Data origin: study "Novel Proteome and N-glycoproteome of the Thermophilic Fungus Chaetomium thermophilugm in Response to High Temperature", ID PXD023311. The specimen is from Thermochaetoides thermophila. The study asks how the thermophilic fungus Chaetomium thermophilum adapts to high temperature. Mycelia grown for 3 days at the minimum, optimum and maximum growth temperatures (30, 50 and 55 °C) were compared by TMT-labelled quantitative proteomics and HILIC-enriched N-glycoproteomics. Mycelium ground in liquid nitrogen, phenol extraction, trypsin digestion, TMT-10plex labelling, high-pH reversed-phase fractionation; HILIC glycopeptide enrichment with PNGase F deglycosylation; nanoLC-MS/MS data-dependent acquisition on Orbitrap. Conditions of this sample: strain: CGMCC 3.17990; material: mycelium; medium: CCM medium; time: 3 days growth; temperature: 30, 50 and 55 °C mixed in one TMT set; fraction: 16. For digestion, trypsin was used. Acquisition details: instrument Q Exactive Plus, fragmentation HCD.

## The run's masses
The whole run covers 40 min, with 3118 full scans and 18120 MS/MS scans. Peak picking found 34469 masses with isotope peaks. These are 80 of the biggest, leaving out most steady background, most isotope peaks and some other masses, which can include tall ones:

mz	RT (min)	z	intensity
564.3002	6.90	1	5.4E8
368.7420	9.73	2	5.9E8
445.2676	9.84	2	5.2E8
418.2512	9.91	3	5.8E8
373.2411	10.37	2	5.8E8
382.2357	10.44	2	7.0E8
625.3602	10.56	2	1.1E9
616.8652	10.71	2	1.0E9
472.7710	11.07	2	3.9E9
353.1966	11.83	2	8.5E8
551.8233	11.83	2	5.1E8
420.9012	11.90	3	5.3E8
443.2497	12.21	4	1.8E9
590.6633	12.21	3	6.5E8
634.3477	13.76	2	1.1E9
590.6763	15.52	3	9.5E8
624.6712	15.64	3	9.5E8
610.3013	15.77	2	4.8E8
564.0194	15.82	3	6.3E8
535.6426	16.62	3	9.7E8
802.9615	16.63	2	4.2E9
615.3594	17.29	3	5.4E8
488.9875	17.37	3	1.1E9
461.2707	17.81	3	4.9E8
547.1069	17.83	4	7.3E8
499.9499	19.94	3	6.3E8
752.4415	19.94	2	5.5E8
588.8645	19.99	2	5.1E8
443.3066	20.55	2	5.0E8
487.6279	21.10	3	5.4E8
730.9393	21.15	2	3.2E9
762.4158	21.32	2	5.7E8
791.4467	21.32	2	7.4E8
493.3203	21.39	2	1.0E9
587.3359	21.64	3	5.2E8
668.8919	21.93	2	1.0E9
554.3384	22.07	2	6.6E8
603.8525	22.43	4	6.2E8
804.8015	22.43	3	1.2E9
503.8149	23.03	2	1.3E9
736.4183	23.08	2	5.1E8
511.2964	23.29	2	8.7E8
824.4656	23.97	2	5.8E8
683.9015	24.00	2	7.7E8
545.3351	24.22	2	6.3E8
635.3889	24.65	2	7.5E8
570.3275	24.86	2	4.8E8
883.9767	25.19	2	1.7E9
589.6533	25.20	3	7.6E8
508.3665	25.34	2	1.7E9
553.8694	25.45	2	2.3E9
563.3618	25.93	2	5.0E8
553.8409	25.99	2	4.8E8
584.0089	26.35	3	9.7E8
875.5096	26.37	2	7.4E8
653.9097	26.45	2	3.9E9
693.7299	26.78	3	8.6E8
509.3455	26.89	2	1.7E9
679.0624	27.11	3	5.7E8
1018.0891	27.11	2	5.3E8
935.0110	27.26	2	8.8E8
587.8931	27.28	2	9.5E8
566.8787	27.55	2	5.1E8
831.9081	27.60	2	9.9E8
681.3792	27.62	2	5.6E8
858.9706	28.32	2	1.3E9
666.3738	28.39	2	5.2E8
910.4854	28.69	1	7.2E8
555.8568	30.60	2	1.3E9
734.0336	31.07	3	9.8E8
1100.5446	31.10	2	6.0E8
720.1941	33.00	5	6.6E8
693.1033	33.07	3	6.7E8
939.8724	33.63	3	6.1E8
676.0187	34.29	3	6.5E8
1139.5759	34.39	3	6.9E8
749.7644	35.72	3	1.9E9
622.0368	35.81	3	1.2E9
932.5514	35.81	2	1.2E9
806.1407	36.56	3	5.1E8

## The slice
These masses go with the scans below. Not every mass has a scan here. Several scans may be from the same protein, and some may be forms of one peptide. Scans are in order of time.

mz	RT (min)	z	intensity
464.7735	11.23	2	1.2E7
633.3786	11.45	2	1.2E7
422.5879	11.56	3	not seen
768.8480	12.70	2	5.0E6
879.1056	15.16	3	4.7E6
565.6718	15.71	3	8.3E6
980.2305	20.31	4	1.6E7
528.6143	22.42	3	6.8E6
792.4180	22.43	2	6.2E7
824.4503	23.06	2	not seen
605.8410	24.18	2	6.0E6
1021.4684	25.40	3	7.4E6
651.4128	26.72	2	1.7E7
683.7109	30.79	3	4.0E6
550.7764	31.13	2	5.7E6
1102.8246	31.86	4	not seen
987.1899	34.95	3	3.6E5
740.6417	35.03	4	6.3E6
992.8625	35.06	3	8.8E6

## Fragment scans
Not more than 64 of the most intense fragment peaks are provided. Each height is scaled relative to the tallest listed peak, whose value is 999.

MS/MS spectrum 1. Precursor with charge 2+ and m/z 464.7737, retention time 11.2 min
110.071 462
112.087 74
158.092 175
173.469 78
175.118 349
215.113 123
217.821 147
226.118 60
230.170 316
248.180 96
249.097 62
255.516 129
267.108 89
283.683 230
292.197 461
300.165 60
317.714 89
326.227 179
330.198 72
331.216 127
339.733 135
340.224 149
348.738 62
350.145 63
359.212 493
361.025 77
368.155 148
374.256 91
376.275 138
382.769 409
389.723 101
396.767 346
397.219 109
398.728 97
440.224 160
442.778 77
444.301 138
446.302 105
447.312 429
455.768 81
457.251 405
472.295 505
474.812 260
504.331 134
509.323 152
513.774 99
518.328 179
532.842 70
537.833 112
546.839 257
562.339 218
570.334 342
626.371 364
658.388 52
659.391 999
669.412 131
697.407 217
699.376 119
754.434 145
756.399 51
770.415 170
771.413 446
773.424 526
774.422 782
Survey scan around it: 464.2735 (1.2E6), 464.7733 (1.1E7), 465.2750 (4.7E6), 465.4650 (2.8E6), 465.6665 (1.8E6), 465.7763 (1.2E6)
Peptide: [TMT6plex]-EIPGAGR
P(correct): 0.98
Protein: Putative pre-mRNA splicing protein (CTHT_0008120, G0RZZ0, Chaetomium thermophilum)
Fragment assignments:
110.071 462 unassigned
112.087 74 Imm-R-NH3
158.092 175 y1-NH3
173.469 78 unassigned
175.118 349 y1
215.113 123 y2-NH3
217.821 147 unassigned
226.118 60 internal PGA
230.170 316 tag ion
248.180 96 unassigned
249.097 62 unassigned
255.516 129 unassigned
267.108 89 unassigned
283.683 230 unassigned
292.197 461 unassigned
300.165 60 unassigned
317.714 89 unassigned
326.227 179 unassigned
330.198 72 unassigned
331.216 127 a1
339.733 135 unassigned
340.224 149 unassigned
348.738 62 unassigned
350.145 63 unassigned
359.212 493 b1
361.025 77 unassigned
368.155 148 unassigned
374.256 91 unassigned
376.275 138 unassigned
382.769 409 unassigned
389.723 101 unassigned
396.767 346 unassigned
397.219 109 unassigned
398.728 97 unassigned
440.224 160 y5-NH3
442.778 77 unassigned
444.301 138 a2
446.302 105 unassigned
447.312 429 unassigned
455.768 81 precursor-H2O++
457.251 405 y5
472.295 505 b2
474.812 260 unassigned
504.331 134 unassigned
509.323 152 unassigned
513.774 99 unassigned
518.328 179 unassigned
532.842 70 unassigned
537.833 112 unassigned
546.839 257 unassigned
562.339 218 unassigned
570.334 342 y6
626.371 364 b4
658.388 52 unassigned
659.391 999 unassigned
669.412 131 a5
697.407 217 b5
699.376 119 unassigned
754.434 145 b6
756.399 51 unassigned
770.415 170 unassigned
771.413 446 unassigned
773.424 526 unassigned
774.422 782 unassigned

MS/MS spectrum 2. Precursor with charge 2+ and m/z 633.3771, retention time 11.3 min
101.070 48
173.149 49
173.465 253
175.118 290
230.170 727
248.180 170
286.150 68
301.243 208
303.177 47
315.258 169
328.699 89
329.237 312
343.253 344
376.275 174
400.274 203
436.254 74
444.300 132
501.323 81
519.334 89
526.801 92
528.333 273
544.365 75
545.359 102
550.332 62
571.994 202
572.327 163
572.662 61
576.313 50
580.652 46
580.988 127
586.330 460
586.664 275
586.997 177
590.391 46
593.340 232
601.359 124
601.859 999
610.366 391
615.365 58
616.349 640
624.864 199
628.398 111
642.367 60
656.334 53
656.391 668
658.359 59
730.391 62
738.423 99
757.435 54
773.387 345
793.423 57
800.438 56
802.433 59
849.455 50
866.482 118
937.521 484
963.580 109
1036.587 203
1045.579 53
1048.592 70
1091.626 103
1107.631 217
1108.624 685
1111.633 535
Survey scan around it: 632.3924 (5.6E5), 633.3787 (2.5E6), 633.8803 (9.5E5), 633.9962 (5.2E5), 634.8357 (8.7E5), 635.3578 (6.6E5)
Peptide: [TMT6plex]-VAQQPPLQR
P(correct): 0.99
Protein: General negative regulator of transcription subunit 4 (CTHT_0043390, G0S8U0, Chaetomium thermophilum)
Fragment assignments:
101.070 48 Imm-Q
173.149 49 unassigned
173.465 253 unassigned
175.118 290 y1
230.170 727 tag ion
248.180 170 unassigned
286.150 68 y2-NH3
301.243 208 a1
303.177 47 y2
315.258 169 unassigned
328.699 89 unassigned
329.237 312 b1
343.253 344 unassigned
376.275 174 unassigned
400.274 203 b2
436.254 74 internal QPPL
444.300 132 unassigned
501.323 81 unassigned
519.334 89 unassigned
526.801 92 unassigned
528.333 273 b3
544.365 75 unassigned
545.359 102 unassigned
550.332 62 unassigned
571.994 202 unassigned
572.327 163 unassigned
572.662 61 unassigned
576.313 50 unassigned
580.652 46 unassigned
580.988 127 unassigned
586.330 460 unassigned
586.664 275 unassigned
586.997 177 unassigned
590.391 46 unassigned
593.340 232 y5-NH3
601.359 124 unassigned
601.859 999 unassigned
610.366 391 y5
615.365 58 unassigned
616.349 640 unassigned
624.864 199 precursor-NH3++
628.398 111 a4
642.367 60 unassigned
656.334 53 unassigned
656.391 668 b4
658.359 59 unassigned
730.391 62 unassigned
738.423 99 y6
757.435 54 unassigned
773.387 345 unassigned
793.423 57 unassigned
800.438 56 unassigned
802.433 59 unassigned
849.455 50 y7-NH3
866.482 118 y7
937.521 484 y8
963.580 109 b7
1036.587 203 unassigned
1045.579 53 unassigned
1048.592 70 unassigned
1091.626 103 unassigned
1107.631 217 unassigned
1108.624 685 unassigned
1111.633 535 unassigned

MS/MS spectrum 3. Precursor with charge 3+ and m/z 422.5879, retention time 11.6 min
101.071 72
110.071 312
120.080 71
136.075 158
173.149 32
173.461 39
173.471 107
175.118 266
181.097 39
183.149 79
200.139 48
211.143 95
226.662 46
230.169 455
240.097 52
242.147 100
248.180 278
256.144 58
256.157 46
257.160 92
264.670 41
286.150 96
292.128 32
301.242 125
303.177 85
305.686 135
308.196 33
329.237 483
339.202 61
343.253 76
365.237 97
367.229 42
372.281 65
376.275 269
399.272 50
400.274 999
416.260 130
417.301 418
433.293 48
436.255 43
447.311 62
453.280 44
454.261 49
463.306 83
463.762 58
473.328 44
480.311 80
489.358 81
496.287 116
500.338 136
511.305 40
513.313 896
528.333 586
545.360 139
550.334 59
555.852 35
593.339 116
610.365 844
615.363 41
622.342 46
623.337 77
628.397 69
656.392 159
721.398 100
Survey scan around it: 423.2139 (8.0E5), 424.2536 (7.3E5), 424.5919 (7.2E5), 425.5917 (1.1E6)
The same neutral mass as scan 2, in a different charge state and at about the same time. Recurring here: scan 2's b1, b2, b3, b4, y1, y2 and y5.
Peptide: [TMT6plex]-VAQQPPLQR
P(correct): 0.99
Protein: General negative regulator of transcription subunit 4 (CTHT_0043390, G0S8U0, Chaetomium thermophilum)
Fragment assignments:
101.071 72 Imm-Q
110.071 312 unassigned
120.080 71 unassigned
136.075 158 unassigned
173.149 32 unassigned
173.461 39 unassigned
173.471 107 unassigned
175.118 266 y1
181.097 39 unassigned
183.149 79 internal PL-CO
200.139 48 unassigned
211.143 95 internal PL
226.662 46 unassigned
230.169 455 tag ion
240.097 52 unassigned
242.147 100 internal LQ
248.180 278 unassigned
256.144 58 unassigned
256.157 46 unassigned
257.160 92 y4++
264.670 41 unassigned
286.150 96 y2-NH3
292.128 32 unassigned
301.242 125 a1
303.177 85 y2
305.686 135 y5++
308.196 33 internal PPL
329.237 483 b1
339.202 61 internal PLQ
343.253 76 unassigned
365.237 97 unassigned
367.229 42 unassigned
372.281 65 a2
376.275 269 unassigned
399.272 50 unassigned
400.274 999 b2
416.260 130 y3
417.301 418 unassigned
433.293 48 unassigned
436.255 43 internal QPPL
447.311 62 unassigned
453.280 44 unassigned
454.261 49 unassigned
463.306 83 unassigned
463.762 58 unassigned
473.328 44 unassigned
480.311 80 unassigned
489.358 81 unassigned
496.287 116 y4-NH3
500.338 136 a3
511.305 40 b3-NH3
513.313 896 y4
528.333 586 b3
545.360 139 unassigned
550.334 59 unassigned
555.852 35 unassigned
593.339 116 y5-NH3
610.365 844 y5
615.363 41 unassigned
622.342 46 unassigned
623.337 77 unassigned
628.397 69 a4
656.392 159 b4
721.398 100 y6-NH3

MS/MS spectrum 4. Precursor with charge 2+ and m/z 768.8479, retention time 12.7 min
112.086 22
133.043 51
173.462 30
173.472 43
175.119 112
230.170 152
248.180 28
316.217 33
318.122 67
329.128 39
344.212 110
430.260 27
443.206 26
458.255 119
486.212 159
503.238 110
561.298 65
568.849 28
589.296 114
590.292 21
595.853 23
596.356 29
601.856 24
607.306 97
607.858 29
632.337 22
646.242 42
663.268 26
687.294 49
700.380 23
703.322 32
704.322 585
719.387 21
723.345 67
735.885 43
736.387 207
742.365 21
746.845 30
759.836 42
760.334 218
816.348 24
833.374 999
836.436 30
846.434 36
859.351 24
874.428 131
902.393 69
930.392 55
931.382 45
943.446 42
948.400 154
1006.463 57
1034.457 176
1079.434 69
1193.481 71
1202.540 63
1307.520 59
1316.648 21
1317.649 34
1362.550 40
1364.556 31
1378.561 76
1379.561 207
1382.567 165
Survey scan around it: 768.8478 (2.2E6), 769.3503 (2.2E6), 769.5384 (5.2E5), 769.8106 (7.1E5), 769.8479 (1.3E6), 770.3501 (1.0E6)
Peptide: [TMT6plex]-NNMN[Deamidated]GLC[Carbamidomethyl]PAC[Carbamidomethyl]R
P(correct): 0.99
Protein: General negative regulator of transcription subunit 4 (CTHT_0043390, G0S8U0, Chaetomium thermophilum)
Fragment assignments:
112.086 22 Imm-R-NH3
133.043 51 Imm-C(cam)
173.462 30 unassigned
173.472 43 unassigned
175.119 112 y1
230.170 152 tag ion
248.180 28 unassigned
316.217 33 a1
318.122 67 y2-NH3
329.128 39 internal C[Carbamidomethyl]PA
344.212 110 b1
430.260 27 a2
443.206 26 unassigned
458.255 119 b2
486.212 159 y4-NH3
503.238 110 y4
561.298 65 a3
568.849 28 unassigned
589.296 114 b3
590.292 21 unassigned
595.853 23 unassigned
596.356 29 unassigned
601.856 24 unassigned
607.306 97 unassigned
607.858 29 unassigned
632.337 22 unassigned
646.242 42 y5-NH3
663.268 26 y5
687.294 49 b4-NH3
700.380 23 unassigned
703.322 32 unassigned
704.322 585 b4
719.387 21 unassigned
723.345 67 unassigned
735.885 43 unassigned
736.387 207 unassigned
742.365 21 unassigned
746.845 30 unassigned
759.836 42 precursor-H2O++
760.334 218 precursor-NH3++
816.348 24 y7-NH3
833.374 999 y7
836.436 30 unassigned
846.434 36 a6
859.351 24 unassigned
874.428 131 b6
902.393 69 unassigned
930.392 55 unassigned
931.382 45 unassigned
943.446 42 unassigned
948.400 154 y8
1006.463 57 a7
1034.457 176 b7
1079.434 69 y9
1193.481 71 y10
1202.540 63 b9
1307.520 59 unassigned
1316.648 21 unassigned
1317.649 34 unassigned
1362.550 40 unassigned
1364.556 31 unassigned
1378.561 76 unassigned
1379.561 207 unassigned
1382.567 165 unassigned

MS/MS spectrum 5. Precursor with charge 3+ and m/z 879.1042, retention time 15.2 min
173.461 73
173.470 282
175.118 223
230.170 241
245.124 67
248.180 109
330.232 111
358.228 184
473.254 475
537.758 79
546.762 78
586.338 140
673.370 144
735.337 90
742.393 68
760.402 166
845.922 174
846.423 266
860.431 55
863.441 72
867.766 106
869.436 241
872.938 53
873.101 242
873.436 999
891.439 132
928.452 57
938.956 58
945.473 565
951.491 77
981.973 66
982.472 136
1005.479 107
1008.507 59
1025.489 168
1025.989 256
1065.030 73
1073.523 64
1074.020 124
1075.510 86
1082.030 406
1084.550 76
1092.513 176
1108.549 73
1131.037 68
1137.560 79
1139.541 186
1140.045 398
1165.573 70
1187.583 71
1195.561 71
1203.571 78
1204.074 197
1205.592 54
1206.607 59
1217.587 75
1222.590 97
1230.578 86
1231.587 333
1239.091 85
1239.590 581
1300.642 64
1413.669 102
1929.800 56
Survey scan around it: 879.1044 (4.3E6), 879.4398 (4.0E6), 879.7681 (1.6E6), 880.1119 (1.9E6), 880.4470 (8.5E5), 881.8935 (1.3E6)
Peptide: [TMT6plex]-QDLSSMNSINSQRPLNNSGTSR
P(correct): 0.99
Protein: General negative regulator of transcription subunit 4 (CTHT_0043390, G0S8U0, Chaetomium thermophilum)
Fragment assignments:
173.461 73 unassigned
173.470 282 unassigned
175.118 223 y1
230.170 241 tag ion
245.124 67 y2-NH3
248.180 109 unassigned
330.232 111 a1
358.228 184 b1
473.254 475 b2
537.758 79 unassigned
546.762 78 unassigned
586.338 140 b3
673.370 144 b4
735.337 90 y7
742.393 68 b5-H2O
760.402 166 b5
845.922 174 b13++
846.423 266 b13++ iso1
860.431 55 unassigned
863.441 72 unassigned
867.766 106 unassigned
869.436 241 unassigned
872.938 53 y16++
873.101 242 precursor-H2O+++
873.436 999 precursor-NH3+++
891.439 132 b6
928.452 57 y9-NH3
938.956 58 unassigned
945.473 565 y9
951.491 77 unassigned
981.973 66 y18++
982.472 136 y18++ iso1
1005.479 107 b7
1008.507 59 unassigned
1025.489 168 y19++
1025.989 256 y19++ iso1
1065.030 73 b17++
1073.523 64 y20-NH3++
1074.020 124 y20-NH3++ iso1
1075.510 86 unassigned
1082.030 406 y20++
1084.550 76 y10-NH3
1092.513 176 b8
1108.549 73 b18++
1131.037 68 y21-NH3++
1137.560 79 unassigned
1139.541 186 y21++
1140.045 398 y21++ iso1
1165.573 70 unassigned
1187.583 71 b20++
1195.561 71 unassigned
1203.571 78 unassigned
1204.074 197 unassigned
1205.592 54 b9
1206.607 59 unassigned
1217.587 75 unassigned
1222.590 97 b21-NH3++
1230.578 86 unassigned
1231.587 333 unassigned
1239.091 85 unassigned
1239.590 581 unassigned
1300.642 64 unassigned
1413.669 102 y13-NH3
1929.800 56 unassigned

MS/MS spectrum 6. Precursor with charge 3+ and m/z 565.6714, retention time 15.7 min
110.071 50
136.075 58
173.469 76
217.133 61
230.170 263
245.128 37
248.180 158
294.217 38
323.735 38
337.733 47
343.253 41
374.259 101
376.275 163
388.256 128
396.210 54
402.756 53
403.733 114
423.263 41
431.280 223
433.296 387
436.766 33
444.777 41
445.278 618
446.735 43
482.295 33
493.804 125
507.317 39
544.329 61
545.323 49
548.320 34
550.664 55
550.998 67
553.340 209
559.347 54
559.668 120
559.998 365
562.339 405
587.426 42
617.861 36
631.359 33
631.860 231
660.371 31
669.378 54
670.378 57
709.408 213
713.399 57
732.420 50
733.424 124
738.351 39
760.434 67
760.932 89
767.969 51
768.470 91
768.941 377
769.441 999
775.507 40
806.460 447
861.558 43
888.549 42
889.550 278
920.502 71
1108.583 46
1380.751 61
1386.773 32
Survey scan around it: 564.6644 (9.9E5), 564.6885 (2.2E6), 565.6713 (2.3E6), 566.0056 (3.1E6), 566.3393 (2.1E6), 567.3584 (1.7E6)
Peptide: [TMT6plex]-K[TMT6plex]STNPFEGK[TMT6plex]
P(correct): 0.99
Protein: Glucanase (CTHT_0042000, G0SAE6, Chaetomium thermophilum)
Fragment assignments:
110.071 50 unassigned
136.075 58 unassigned
173.469 76 unassigned
217.133 61 internal PF-CO
230.170 263 tag ion
245.128 37 internal PF
248.180 158 unassigned
294.217 38 b1++
323.735 38 unassigned
337.733 47 b2++
343.253 41 unassigned
374.259 101 unassigned
376.275 163 y1
388.256 128 b3++
396.210 54 unassigned
402.756 53 unassigned
403.733 114 y5++
423.263 41 unassigned
431.280 223 unassigned
433.296 387 y2
436.766 33 b4-NH3++
444.777 41 unassigned
445.278 618 b4++
446.735 43 unassigned
482.295 33 unassigned
493.804 125 b5++
507.317 39 unassigned
544.329 61 y3-H2O
545.323 49 unassigned
548.320 34 unassigned
550.664 55 unassigned
550.998 67 unassigned
553.340 209 unassigned
559.347 54 unassigned
559.668 120 precursor-H2O+++
559.998 365 precursor-NH3+++
562.339 405 y3
587.426 42 b1
617.861 36 unassigned
631.359 33 unassigned
631.860 231 b7++
660.371 31 b8++
669.378 54 unassigned
670.378 57 unassigned
709.408 213 y4
713.399 57 unassigned
732.420 50 unassigned
733.424 124 unassigned
738.351 39 unassigned
760.434 67 unassigned
760.932 89 unassigned
767.969 51 unassigned
768.470 91 unassigned
768.941 377 unassigned
769.441 999 unassigned
775.507 40 b3
806.460 447 y5
861.558 43 a4
888.549 42 unassigned
889.550 278 b4
920.502 71 y6
1108.583 46 y8
1380.751 61 unassigned
1386.773 32 unassigned

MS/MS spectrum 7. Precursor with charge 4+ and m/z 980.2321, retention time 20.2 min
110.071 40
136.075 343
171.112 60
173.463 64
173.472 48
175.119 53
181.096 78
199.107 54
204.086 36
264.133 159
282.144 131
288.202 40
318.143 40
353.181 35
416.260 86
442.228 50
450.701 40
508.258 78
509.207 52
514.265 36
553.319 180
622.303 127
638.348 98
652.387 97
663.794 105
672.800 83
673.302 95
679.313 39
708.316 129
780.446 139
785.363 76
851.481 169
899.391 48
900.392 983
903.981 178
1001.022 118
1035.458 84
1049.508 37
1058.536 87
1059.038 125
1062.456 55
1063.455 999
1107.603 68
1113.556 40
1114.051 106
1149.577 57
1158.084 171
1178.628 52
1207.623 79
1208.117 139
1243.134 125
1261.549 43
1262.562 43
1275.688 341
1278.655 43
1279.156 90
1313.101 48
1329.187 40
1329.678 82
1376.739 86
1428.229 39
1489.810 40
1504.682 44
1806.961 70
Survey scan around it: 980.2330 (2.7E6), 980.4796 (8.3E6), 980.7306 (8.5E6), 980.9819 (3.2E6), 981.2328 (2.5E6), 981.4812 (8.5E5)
Peptide: [TMT6plex]-YDNYDYPTTAAVAQN[Deamidated]GHPGYLTPAQQAQVHQLR
P(correct): 0.98
Protein: CRAL-TRIO domain-containing protein (CTHT_0016350, G0S286, Chaetomium thermophilum)
Fragment assignments:
110.071 40 Imm-H
136.075 343 Imm-Y
171.112 60 internal AV
173.463 64 unassigned
173.472 48 unassigned
175.119 53 y1
181.096 78 internal PT-H2O
199.107 54 internal PT
204.086 36 unassigned
264.133 159 unassigned
282.144 131 unassigned
288.202 40 y2
318.143 40 internal PGY
353.181 35 unassigned
416.260 86 y3
442.228 50 internal PTTAA
450.701 40 unassigned
508.258 78 b2
509.207 52 unassigned
514.265 36 unassigned
553.319 180 y4
622.303 127 b3
638.348 98 y11++
652.387 97 y5
663.794 105 unassigned
672.800 83 unassigned
673.302 95 unassigned
679.313 39 unassigned
708.316 129 unassigned
780.446 139 y6
785.363 76 b4
851.481 169 y7
899.391 48 unassigned
900.392 983 b5
903.981 178 y16++
1001.022 118 y18++
1035.458 84 a6
1049.508 37 unassigned
1058.536 87 y19++
1059.038 125 y19++ iso1
1062.456 55 unassigned
1063.455 999 b6
1107.603 68 y9
1113.556 40 y20-H2O++
1114.051 106 y20-NH3++
1149.577 57 y21-NH3++
1158.084 171 y21++
1178.628 52 y10
1207.623 79 y22++
1208.117 139 y22++ iso1
1243.134 125 y23++
1261.549 43 b8
1262.562 43 b8 iso1
1275.688 341 y11
1278.655 43 y24++
1279.156 90 y24++ iso1
1313.101 48 b22-H2O++
1329.187 40 y25++
1329.678 82 y25++ iso1
1376.739 86 y12
1428.229 39 y27++
1489.810 40 y13
1504.682 44 b11
1806.961 70 y16

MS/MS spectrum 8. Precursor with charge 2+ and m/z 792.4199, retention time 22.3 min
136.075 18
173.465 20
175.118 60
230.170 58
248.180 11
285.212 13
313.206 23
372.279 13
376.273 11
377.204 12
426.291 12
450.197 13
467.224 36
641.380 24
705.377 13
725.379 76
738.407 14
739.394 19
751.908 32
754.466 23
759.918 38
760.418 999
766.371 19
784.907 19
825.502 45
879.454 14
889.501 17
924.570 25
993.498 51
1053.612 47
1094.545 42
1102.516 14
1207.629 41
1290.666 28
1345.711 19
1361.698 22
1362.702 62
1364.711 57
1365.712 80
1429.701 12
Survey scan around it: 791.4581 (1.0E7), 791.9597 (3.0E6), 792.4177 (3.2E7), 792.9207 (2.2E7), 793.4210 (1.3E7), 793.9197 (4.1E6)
Peptide: [TMT6plex]-M[Oxidation]LTNLAVEYER
P(correct): 0.99
Protein: CRAL-TRIO domain-containing protein (CTHT_0016350, G0S286, Chaetomium thermophilum)
Fragment assignments:
136.075 18 Imm-Y
173.465 20 unassigned
175.118 60 y1
230.170 58 tag ion
248.180 11 unassigned
285.212 13 unassigned
313.206 23 unassigned
372.279 13 unassigned
376.273 11 unassigned
377.204 12 b1
426.291 12 b2-CH4SO
450.197 13 y3-NH3
467.224 36 y3
641.380 24 b4-CH4SO
705.377 13 b4
725.379 76 unassigned
738.407 14 unassigned
739.394 19 unassigned
751.908 32 unassigned
754.466 23 b5-CH4SO
759.918 38 unassigned
760.418 999 precursor-CH4SO++
766.371 19 y6
784.907 19 unassigned
825.502 45 b6-CH4SO
879.454 14 y7
889.501 17 b6
924.570 25 b7-CH4SO
993.498 51 y8
1053.612 47 b8-CH4SO
1094.545 42 y9
1102.516 14 unassigned
1207.629 41 y10
1290.666 28 unassigned
1345.711 19 b10-CH4SO
1361.698 22 unassigned
1362.702 62 unassigned
1364.711 57 unassigned
1365.712 80 unassigned
1429.701 12 unassigned

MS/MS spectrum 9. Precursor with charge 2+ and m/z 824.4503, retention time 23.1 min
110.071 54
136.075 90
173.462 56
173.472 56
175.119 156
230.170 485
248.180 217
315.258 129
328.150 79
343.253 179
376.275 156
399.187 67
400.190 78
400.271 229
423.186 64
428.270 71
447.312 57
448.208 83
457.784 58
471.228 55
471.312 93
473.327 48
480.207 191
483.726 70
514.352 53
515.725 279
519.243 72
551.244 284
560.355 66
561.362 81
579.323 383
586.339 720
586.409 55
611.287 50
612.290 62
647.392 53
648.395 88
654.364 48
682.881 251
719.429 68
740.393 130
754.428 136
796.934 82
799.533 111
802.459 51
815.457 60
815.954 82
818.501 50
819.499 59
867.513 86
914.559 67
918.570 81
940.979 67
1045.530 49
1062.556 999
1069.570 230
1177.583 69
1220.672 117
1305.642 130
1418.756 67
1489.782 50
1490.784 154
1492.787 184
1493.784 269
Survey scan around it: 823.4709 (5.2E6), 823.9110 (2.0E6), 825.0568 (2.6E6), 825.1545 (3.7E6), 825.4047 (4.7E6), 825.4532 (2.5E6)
Peptide: [TMT6plex]-IQDPALSDYQIR
P(correct): 0.99
Protein: Putative pre-mRNA splicing protein (CTHT_0008120, G0RZZ0, Chaetomium thermophilum)
Fragment assignments:
110.071 54 unassigned
136.075 90 Imm-Y
173.462 56 unassigned
173.472 56 unassigned
175.119 156 y1
230.170 485 tag ion
248.180 217 unassigned
315.258 129 a1
328.150 79 unassigned
343.253 179 b1
376.275 156 unassigned
399.187 67 unassigned
400.190 78 unassigned
400.271 229 unassigned
423.186 64 unassigned
428.270 71 unassigned
447.312 57 unassigned
448.208 83 unassigned
457.784 58 unassigned
471.228 55 unassigned
471.312 93 b2
473.327 48 unassigned
480.207 191 unassigned
483.726 70 unassigned
514.352 53 unassigned
515.725 279 unassigned
519.243 72 unassigned
551.244 284 unassigned
560.355 66 unassigned
561.362 81 unassigned
579.323 383 y4
586.339 720 b3
586.409 55 unassigned
611.287 50 unassigned
612.290 62 unassigned
647.392 53 unassigned
648.395 88 unassigned
654.364 48 unassigned
682.881 251 unassigned
719.429 68 unassigned
740.393 130 unassigned
754.428 136 b5
796.934 82 unassigned
799.533 111 unassigned
802.459 51 unassigned
815.457 60 unassigned
815.954 82 unassigned
818.501 50 unassigned
819.499 59 unassigned
867.513 86 b6
914.559 67 unassigned
918.570 81 unassigned
940.979 67 unassigned
1045.530 49 y9-NH3
1062.556 999 y9
1069.570 230 b8
1177.583 69 y10
1220.672 117 unassigned
1305.642 130 y11
1418.756 67 unassigned
1489.782 50 unassigned
1490.784 154 unassigned
1492.787 184 unassigned
1493.784 269 unassigned

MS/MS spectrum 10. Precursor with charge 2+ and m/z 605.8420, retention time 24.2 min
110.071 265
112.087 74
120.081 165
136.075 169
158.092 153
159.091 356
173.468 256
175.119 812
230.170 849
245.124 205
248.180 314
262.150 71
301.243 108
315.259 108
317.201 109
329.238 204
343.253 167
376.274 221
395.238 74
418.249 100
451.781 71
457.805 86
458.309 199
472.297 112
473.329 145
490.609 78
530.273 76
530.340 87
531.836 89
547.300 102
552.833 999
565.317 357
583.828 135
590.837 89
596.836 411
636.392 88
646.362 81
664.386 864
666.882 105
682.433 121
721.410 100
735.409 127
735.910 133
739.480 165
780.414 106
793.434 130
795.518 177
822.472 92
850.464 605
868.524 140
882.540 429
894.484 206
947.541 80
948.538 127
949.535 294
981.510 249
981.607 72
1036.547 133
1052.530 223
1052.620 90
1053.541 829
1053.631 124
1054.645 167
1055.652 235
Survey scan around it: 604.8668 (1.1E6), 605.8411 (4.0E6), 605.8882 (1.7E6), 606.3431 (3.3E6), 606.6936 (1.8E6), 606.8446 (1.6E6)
Peptide: [TMT6plex]-STFVWVSR
P(correct): 0.99
Protein: Glucanase (CTHT_0042000, G0SAE6, Chaetomium thermophilum)
Fragment assignments:
110.071 265 unassigned
112.087 74 Imm-R-NH3
120.081 165 Imm-F
136.075 169 unassigned
158.092 153 y1-NH3
159.091 356 Imm-W
173.468 256 unassigned
175.119 812 y1
230.170 849 tag ion
245.124 205 y2-NH3
248.180 314 unassigned
262.150 71 y2
301.243 108 unassigned
315.259 108 unassigned
317.201 109 b1
329.238 204 unassigned
343.253 167 unassigned
376.274 221 unassigned
395.238 74 unassigned
418.249 100 b2
451.781 71 unassigned
457.805 86 unassigned
458.309 199 unassigned
472.297 112 unassigned
473.329 145 unassigned
490.609 78 unassigned
530.273 76 y4-NH3
530.340 87 unassigned
531.836 89 unassigned
547.300 102 y4
552.833 999 unassigned
565.317 357 b3
583.828 135 unassigned
590.837 89 unassigned
596.836 411 precursor-H2O++
636.392 88 a4
646.362 81 y5
664.386 864 b4
666.882 105 unassigned
682.433 121 unassigned
721.410 100 unassigned
735.409 127 unassigned
735.910 133 unassigned
739.480 165 unassigned
780.414 106 unassigned
793.434 130 y6
795.518 177 unassigned
822.472 92 a5
850.464 605 b5
868.524 140 unassigned
882.540 429 unassigned
894.484 206 y7
947.541 80 unassigned
948.538 127 unassigned
949.535 294 b6
981.510 249 unassigned
981.607 72 unassigned
1036.547 133 unassigned
1052.530 223 unassigned
1052.620 90 unassigned
1053.541 829 unassigned
1053.631 124 unassigned
1054.645 167 unassigned
1055.652 235 unassigned

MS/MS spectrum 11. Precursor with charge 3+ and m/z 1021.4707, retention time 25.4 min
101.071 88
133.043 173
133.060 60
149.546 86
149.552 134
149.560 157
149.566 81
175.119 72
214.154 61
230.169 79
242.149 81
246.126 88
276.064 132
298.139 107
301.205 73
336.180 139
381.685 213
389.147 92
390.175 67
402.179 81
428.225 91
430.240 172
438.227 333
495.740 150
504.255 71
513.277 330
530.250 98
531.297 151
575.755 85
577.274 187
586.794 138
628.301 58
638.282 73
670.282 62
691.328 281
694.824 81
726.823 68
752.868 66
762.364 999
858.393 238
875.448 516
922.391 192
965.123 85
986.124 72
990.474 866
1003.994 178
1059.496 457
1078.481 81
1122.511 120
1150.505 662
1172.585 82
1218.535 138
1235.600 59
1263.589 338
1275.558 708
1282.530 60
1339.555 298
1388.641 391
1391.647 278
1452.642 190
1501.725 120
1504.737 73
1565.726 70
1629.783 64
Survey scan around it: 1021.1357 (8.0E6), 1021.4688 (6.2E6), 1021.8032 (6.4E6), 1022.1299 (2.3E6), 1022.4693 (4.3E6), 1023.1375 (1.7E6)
Peptide: no reliable match

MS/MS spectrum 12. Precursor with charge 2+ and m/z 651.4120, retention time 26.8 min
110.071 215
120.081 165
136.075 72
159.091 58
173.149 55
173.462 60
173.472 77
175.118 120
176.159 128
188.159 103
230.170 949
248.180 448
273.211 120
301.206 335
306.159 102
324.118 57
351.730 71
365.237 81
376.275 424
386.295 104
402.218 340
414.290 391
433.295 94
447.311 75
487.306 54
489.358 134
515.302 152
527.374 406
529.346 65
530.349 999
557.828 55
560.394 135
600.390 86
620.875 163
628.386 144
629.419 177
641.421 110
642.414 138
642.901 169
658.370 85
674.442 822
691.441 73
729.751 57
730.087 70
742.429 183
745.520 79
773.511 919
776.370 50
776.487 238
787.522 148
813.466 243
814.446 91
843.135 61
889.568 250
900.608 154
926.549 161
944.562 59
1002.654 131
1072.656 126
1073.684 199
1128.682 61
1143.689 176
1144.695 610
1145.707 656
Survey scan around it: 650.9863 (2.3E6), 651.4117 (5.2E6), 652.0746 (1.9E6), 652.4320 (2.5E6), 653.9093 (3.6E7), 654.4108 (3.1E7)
Peptide: [TMT6plex]-GDILNALK[TMT6plex]
P(correct): 0.99
Protein: Glucanase (CTHT_0042000, G0SAE6, Chaetomium thermophilum)
Fragment assignments:
110.071 215 unassigned
120.081 165 unassigned
136.075 72 unassigned
159.091 58 unassigned
173.149 55 unassigned
173.462 60 unassigned
173.472 77 unassigned
175.118 120 unassigned
176.159 128 unassigned
188.159 103 unassigned
230.170 949 tag ion
248.180 448 unassigned
273.211 120 unassigned
301.206 335 unassigned
306.159 102 unassigned
324.118 57 unassigned
351.730 71 unassigned
365.237 81 unassigned
376.275 424 y1
386.295 104 unassigned
402.218 340 b2
414.290 391 unassigned
433.295 94 unassigned
447.311 75 unassigned
487.306 54 a3
489.358 134 y2
515.302 152 b3
527.374 406 unassigned
529.346 65 unassigned
530.349 999 unassigned
557.828 55 unassigned
560.394 135 y3
600.390 86 a4
620.875 163 unassigned
628.386 144 b4
629.419 177 unassigned
641.421 110 unassigned
642.414 138 unassigned
642.901 169 precursor-NH3++
658.370 85 unassigned
674.442 822 y4
691.441 73 unassigned
729.751 57 unassigned
730.087 70 unassigned
742.429 183 b5
745.520 79 unassigned
773.511 919 unassigned
776.370 50 unassigned
776.487 238 unassigned
787.522 148 y5
813.466 243 b6
814.446 91 unassigned
843.135 61 unassigned
889.568 250 unassigned
900.608 154 y6
926.549 161 b7
944.562 59 unassigned
1002.654 131 unassigned
1072.656 126 unassigned
1073.684 199 unassigned
1128.682 61 unassigned
1143.689 176 unassigned
1144.695 610 unassigned
1145.707 656 unassigned

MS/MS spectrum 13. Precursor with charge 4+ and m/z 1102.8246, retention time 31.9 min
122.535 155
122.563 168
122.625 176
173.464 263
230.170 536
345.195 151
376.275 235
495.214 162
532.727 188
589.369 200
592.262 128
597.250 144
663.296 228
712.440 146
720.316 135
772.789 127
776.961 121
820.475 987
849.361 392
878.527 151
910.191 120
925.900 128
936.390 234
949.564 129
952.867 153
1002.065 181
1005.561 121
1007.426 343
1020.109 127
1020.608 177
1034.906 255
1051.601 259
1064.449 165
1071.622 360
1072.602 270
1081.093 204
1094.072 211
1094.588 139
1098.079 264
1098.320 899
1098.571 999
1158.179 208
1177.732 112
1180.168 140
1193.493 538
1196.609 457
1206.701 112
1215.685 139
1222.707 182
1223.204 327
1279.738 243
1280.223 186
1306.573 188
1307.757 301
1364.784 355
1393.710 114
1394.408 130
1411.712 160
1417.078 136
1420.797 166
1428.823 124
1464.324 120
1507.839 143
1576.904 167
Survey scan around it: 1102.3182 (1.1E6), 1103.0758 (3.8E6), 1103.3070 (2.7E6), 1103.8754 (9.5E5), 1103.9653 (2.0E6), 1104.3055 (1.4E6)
Peptide: [TMT6plex]-DC[Carbamidomethyl]SAGESAGELSSAQNGLEIYK[TMT6plex]EEFVK[TMT6plex]PFAEK[TMT6plex] at M+1
P(correct): 0.98
Protein: Glucanase (CTHT_0042000, G0SAE6, Chaetomium thermophilum)
Fragment assignments:
122.535 155 unassigned
122.563 168 unassigned
122.625 176 unassigned
173.464 263 unassigned
230.170 536 tag ion
345.195 151 b1
376.275 235 y1
495.214 162 unassigned
532.727 188 unassigned
589.369 200 y6++
592.262 128 b3
597.250 144 unassigned
663.296 228 b4
712.440 146 y8++
720.316 135 b5
772.789 127 unassigned
776.961 121 y9++
820.475 987 y5
849.361 392 b6
878.527 151 unassigned
910.191 120 y17+++
925.900 128 unassigned
936.390 234 b7
949.564 129 unassigned
952.867 153 y18+++
1002.065 181 unassigned
1005.561 121 y20+++
1007.426 343 b8
1020.109 127 y11++
1020.608 177 y11++ iso1
1034.906 255 unassigned
1051.601 259 unassigned
1064.449 165 b9
1071.622 360 unassigned
1072.602 270 unassigned
1081.093 204 unassigned
1094.072 211 unassigned
1094.588 139 unassigned
1098.079 264 precursor-H2O++++
1098.320 899 precursor-NH3++++
1098.571 999 precursor-NH3++++ iso1
1158.179 208 y13++
1177.732 112 y6
1180.168 140 unassigned
1193.493 538 b10
1196.609 457 b27+++
1206.701 112 unassigned
1215.685 139 unassigned
1222.707 182 y14++
1223.204 327 y14++ iso1
1279.738 243 unassigned
1280.223 186 unassigned
1306.573 188 b11
1307.757 301 y16++
1364.784 355 y17++
1393.710 114 unassigned
1394.408 130 unassigned
1411.712 160 unassigned
1417.078 136 unassigned
1420.797 166 unassigned
1428.823 124 y18++
1464.324 120 y19++
1507.839 143 y20++
1576.904 167 unassigned

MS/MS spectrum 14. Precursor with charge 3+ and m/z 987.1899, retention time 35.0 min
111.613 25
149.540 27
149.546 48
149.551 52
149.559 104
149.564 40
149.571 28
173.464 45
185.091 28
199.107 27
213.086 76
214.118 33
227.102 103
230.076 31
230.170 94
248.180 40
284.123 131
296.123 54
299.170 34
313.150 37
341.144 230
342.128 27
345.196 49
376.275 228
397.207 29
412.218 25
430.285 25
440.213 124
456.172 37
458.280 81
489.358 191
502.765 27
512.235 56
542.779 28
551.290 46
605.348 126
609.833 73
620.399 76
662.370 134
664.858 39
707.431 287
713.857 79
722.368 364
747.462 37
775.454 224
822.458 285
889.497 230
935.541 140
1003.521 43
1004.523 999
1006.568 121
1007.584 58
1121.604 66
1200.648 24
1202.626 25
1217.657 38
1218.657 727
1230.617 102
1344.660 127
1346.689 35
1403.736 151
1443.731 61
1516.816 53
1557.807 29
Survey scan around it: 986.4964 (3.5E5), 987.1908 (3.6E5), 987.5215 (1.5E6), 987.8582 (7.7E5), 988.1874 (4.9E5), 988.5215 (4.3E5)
Peptide: [TMT6plex]-DIFGLNDPENVLGQPDALDSMLK[TMT6plex]
P(correct): 0.99
Protein: Uncharacterized protein (CTHT_0018540, G0S2U7, Chaetomium thermophilum)
Fragment assignments:
111.613 25 unassigned
149.540 27 unassigned
149.546 48 unassigned
149.551 52 unassigned
149.559 104 unassigned
149.564 40 unassigned
149.571 28 unassigned
173.464 45 unassigned
185.091 28 internal DP-CO
199.107 27 internal PE-CO
213.086 76 internal DP
214.118 33 internal NV
227.102 103 internal PE
230.076 31 internal ND
230.170 94 tag ion
248.180 40 unassigned
284.123 131 internal PDA
296.123 54 unassigned
299.170 34 internal LGQ
313.150 37 unassigned
341.144 230 internal PEN
342.128 27 internal DPE
345.196 49 b1
376.275 228 y1
397.207 29 internal PDAL
412.218 25 unassigned
430.285 25 a2
440.213 124 internal LNDP
456.172 37 internal NDPE
458.280 81 b2
489.358 191 y2
502.765 27 unassigned
512.235 56 internal PDALD
542.779 28 unassigned
551.290 46 unassigned
605.348 126 b3
609.833 73 y9++
620.399 76 y3
662.370 134 b4
664.858 39 y10-H2O++
707.431 287 y4
713.857 79 unassigned
722.368 364 unassigned
747.462 37 a5
775.454 224 b5
822.458 285 y5
889.497 230 b6
935.541 140 y6
1003.521 43 unassigned
1004.523 999 b7
1006.568 121 y7
1007.584 58 unassigned
1121.604 66 y8
1200.648 24 y9-H2O
1202.626 25 a9
1217.657 38 unassigned
1218.657 727 y9
1230.617 102 b9
1344.660 127 b10
1346.689 35 unassigned
1403.736 151 y11
1443.731 61 b11
1516.816 53 y12
1557.807 29 unassigned

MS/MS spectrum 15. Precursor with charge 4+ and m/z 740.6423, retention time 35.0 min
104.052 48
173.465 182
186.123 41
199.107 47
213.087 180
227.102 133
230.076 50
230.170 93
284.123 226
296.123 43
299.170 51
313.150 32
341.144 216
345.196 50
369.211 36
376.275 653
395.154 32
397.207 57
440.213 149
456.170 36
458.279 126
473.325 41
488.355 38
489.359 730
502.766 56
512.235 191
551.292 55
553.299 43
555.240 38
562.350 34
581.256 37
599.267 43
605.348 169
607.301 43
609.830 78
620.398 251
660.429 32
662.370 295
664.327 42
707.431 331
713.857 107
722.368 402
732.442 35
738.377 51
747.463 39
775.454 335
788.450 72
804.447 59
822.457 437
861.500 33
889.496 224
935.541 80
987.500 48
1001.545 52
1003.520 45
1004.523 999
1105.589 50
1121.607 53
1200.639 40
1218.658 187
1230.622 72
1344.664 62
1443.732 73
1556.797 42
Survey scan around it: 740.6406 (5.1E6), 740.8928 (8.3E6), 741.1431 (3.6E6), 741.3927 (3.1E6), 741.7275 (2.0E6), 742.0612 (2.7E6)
The same neutral mass as scan 14, in a different charge state and at about the same time. Shared peaks include that scan's y2, y3, y4, y5, y6, y8, y9 and y9++.
Peptide: [TMT6plex]-DIFGLNDPENVLGQPDALDSMLK[TMT6plex]
P(correct): 0.99
Protein: Uncharacterized protein (CTHT_0018540, G0S2U7, Chaetomium thermophilum)
Fragment assignments:
104.052 48 Imm-M
173.465 182 unassigned
186.123 41 unassigned
199.107 47 internal PE-CO
213.087 180 internal DP
227.102 133 internal PE
230.076 50 internal ND
230.170 93 tag ion
284.123 226 internal PDA
296.123 43 unassigned
299.170 51 internal LGQ
313.150 32 unassigned
341.144 216 internal PEN
345.196 50 b1
369.211 36 unassigned
376.275 653 y1
395.154 32 unassigned
397.207 57 internal PDAL
440.213 149 internal LNDP
456.170 36 internal NDPE
458.279 126 b2
473.325 41 unassigned
488.355 38 unassigned
489.359 730 y2
502.766 56 unassigned
512.235 191 internal PDALD
551.292 55 unassigned
553.299 43 internal PENVL
555.240 38 unassigned
562.350 34 unassigned
581.256 37 unassigned
599.267 43 internal PDALDS
605.348 169 b3
607.301 43 unassigned
609.830 78 y9++
620.398 251 y3
660.429 32 unassigned
662.370 295 b4
664.327 42 unassigned
707.431 331 y4
713.857 107 unassigned
722.368 402 unassigned
732.442 35 unassigned
738.377 51 unassigned
747.463 39 a5
775.454 335 b5
788.450 72 unassigned
804.447 59 y5-H2O
822.457 437 y5
861.500 33 a6
889.496 224 b6
935.541 80 y6
987.500 48 b7-NH3
1001.545 52 unassigned
1003.520 45 unassigned
1004.523 999 b7
1105.589 50 unassigned
1121.607 53 y8
1200.639 40 y9-H2O
1218.658 187 y9
1230.622 72 b9
1344.664 62 b10
1443.732 73 b11
1556.797 42 unassigned

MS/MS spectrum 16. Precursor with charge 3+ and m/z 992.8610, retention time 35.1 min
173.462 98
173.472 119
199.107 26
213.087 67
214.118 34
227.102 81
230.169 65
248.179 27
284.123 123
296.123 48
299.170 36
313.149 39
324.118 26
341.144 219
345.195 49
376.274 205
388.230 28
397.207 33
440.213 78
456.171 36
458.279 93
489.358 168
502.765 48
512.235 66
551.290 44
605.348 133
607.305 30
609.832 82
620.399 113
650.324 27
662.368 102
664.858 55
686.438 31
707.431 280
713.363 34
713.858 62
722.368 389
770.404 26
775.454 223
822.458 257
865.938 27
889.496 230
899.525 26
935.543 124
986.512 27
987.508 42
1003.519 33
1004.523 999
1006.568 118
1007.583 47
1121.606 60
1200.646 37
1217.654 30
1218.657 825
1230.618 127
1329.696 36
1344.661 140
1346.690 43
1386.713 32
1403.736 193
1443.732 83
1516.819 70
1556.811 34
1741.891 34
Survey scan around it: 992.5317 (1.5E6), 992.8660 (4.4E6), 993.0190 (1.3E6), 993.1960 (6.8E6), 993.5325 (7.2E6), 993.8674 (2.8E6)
Peptide: [TMT6plex]-DIFGLNDPENVLGQP[Oxidation]DALDSMLK[TMT6plex] at M+1
P(correct): 0.80
Competing matches: [TMT6plex]-DIFGLNDP[Oxidation]ENVLGQPDALDSMLK[TMT6plex] at M+1 (0.10)
Localization is not certain.
Protein: Uncharacterized protein (CTHT_0018540, G0S2U7, Chaetomium thermophilum)
Fragment assignments (first sequence):
173.462 98 unassigned
173.472 119 unassigned
199.107 26 internal PE-CO
213.087 67 internal DP
214.118 34 internal NV
227.102 81 internal PE
230.169 65 tag ion
248.179 27 unassigned
284.123 123 unassigned
296.123 48 unassigned
299.170 36 internal LGQ
313.149 39 unassigned
324.118 26 unassigned
341.144 219 internal PEN
345.195 49 b1
376.274 205 y1
388.230 28 unassigned
397.207 33 unassigned
440.213 78 internal LNDP
456.171 36 internal NDPE
458.279 93 b2
489.358 168 y2
502.765 48 unassigned
512.235 66 unassigned
551.290 44 unassigned
605.348 133 b3
607.305 30 unassigned
609.832 82 unassigned
620.399 113 y3
650.324 27 unassigned
662.368 102 b4
664.858 55 unassigned
686.438 31 unassigned
707.431 280 y4
713.363 34 unassigned
713.858 62 unassigned
722.368 389 unassigned
770.404 26 unassigned
775.454 223 b5
822.458 257 y5
865.938 27 unassigned
889.496 230 b6
899.525 26 unassigned
935.543 124 y6
986.512 27 y16++
987.508 42 unassigned
1003.519 33 unassigned
1004.523 999 b7
1006.568 118 unassigned
1007.583 47 unassigned
1121.606 60 y8
1200.646 37 unassigned
1217.654 30 unassigned
1218.657 825 unassigned
1230.618 127 b9
1329.696 36 unassigned
1344.661 140 b10
1346.690 43 unassigned
1386.713 32 unassigned
1403.736 193 unassigned
1443.732 83 b11
1516.819 70 unassigned
1556.811 34 b12
1741.891 34 b14

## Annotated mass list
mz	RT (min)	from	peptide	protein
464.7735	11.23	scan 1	[TMT6plex]-EIPGAGR	Putative pre-mRNA splicing protein (G0RZZ0)
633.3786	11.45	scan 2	[TMT6plex]-VAQQPPLQR	General negative regulator of transcription subunit 4 (G0S8U0)
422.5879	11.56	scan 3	[TMT6plex]-VAQQPPLQR	General negative regulator of transcription subunit 4 (G0S8U0)
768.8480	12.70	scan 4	[TMT6plex]-NNMN[Deamidated]GLC[Carbamidomethyl]PAC[Carbamidomethyl]R	General negative regulator of transcription subunit 4 (G0S8U0)
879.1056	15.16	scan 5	[TMT6plex]-QDLSSMNSINSQRPLNNSGTSR	General negative regulator of transcription subunit 4 (G0S8U0)
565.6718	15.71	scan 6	[TMT6plex]-K[TMT6plex]STNPFEGK[TMT6plex]	Glucanase (G0SAE6)
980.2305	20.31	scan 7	[TMT6plex]-YDNYDYPTTAAVAQN[Deamidated]GHPGYLTPAQQAQVHQLR	CRAL-TRIO domain-containing protein (G0S286)
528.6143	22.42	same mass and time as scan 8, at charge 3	[TMT6plex]-M[Oxidation]LTNLAVEYER	CRAL-TRIO domain-containing protein (G0S286)
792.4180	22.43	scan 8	[TMT6plex]-M[Oxidation]LTNLAVEYER	CRAL-TRIO domain-containing protein (G0S286)
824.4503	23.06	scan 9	[TMT6plex]-IQDPALSDYQIR	Putative pre-mRNA splicing protein (G0RZZ0)
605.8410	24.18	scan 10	[TMT6plex]-STFVWVSR	Glucanase (G0SAE6)
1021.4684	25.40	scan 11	not assigned	-
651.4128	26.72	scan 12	[TMT6plex]-GDILNALK[TMT6plex]	Glucanase (G0SAE6)
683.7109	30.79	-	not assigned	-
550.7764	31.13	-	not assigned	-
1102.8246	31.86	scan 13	[TMT6plex]-DC[Carbamidomethyl]SAGESAGELSSAQNGLEIYK[TMT6plex]EEFVK[TMT6plex]PFAEK[TMT6plex] at M+1	Glucanase (G0SAE6)
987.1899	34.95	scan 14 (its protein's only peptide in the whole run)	[TMT6plex]-DIFGLNDPENVLGQPDALDSMLK[TMT6plex]	Uncharacterized protein (G0S2U7) (rests on one peptide)
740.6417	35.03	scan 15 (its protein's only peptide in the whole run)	[TMT6plex]-DIFGLNDPENVLGQPDALDSMLK[TMT6plex]	Uncharacterized protein (G0S2U7) (rests on one peptide)
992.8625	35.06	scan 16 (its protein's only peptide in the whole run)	[TMT6plex]-DIFGLNDPENVLGQP[Oxidation]DALDSMLK[TMT6plex] at M+1 (site uncertain)	Uncharacterized protein (G0S2U7) (rests on one peptide)

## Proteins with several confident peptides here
- Scans 1 and 9: 2 peptides of Putative pre-mRNA splicing protein (CTHT_0008120, G0RZZ0, Chaetomium thermophilum). These scans cover residues 64-75 and 117-123 of its 246 residues.
- Scans 2, 3, 4 and 5: 3 peptides of General negative regulator of transcription subunit 4 (CTHT_0043390, G0S8U0, Chaetomium thermophilum). These scans cover residues 50-60, 241-262 and 476-484 of its 1709 residues.
- Scans 6, 10, 12 and 13: 4 peptides of Glucanase (CTHT_0042000, G0SAE6, Chaetomium thermophilum). These scans cover residues 31-39, 62-69, 78-85 and 123-154 of its 384 residues.
- Scans 7 and 8: 2 peptides of CRAL-TRIO domain-containing protein (CTHT_0016350, G0S286, Chaetomium thermophilum). These scans cover residues 15-47 and 149-159 of its 341 residues.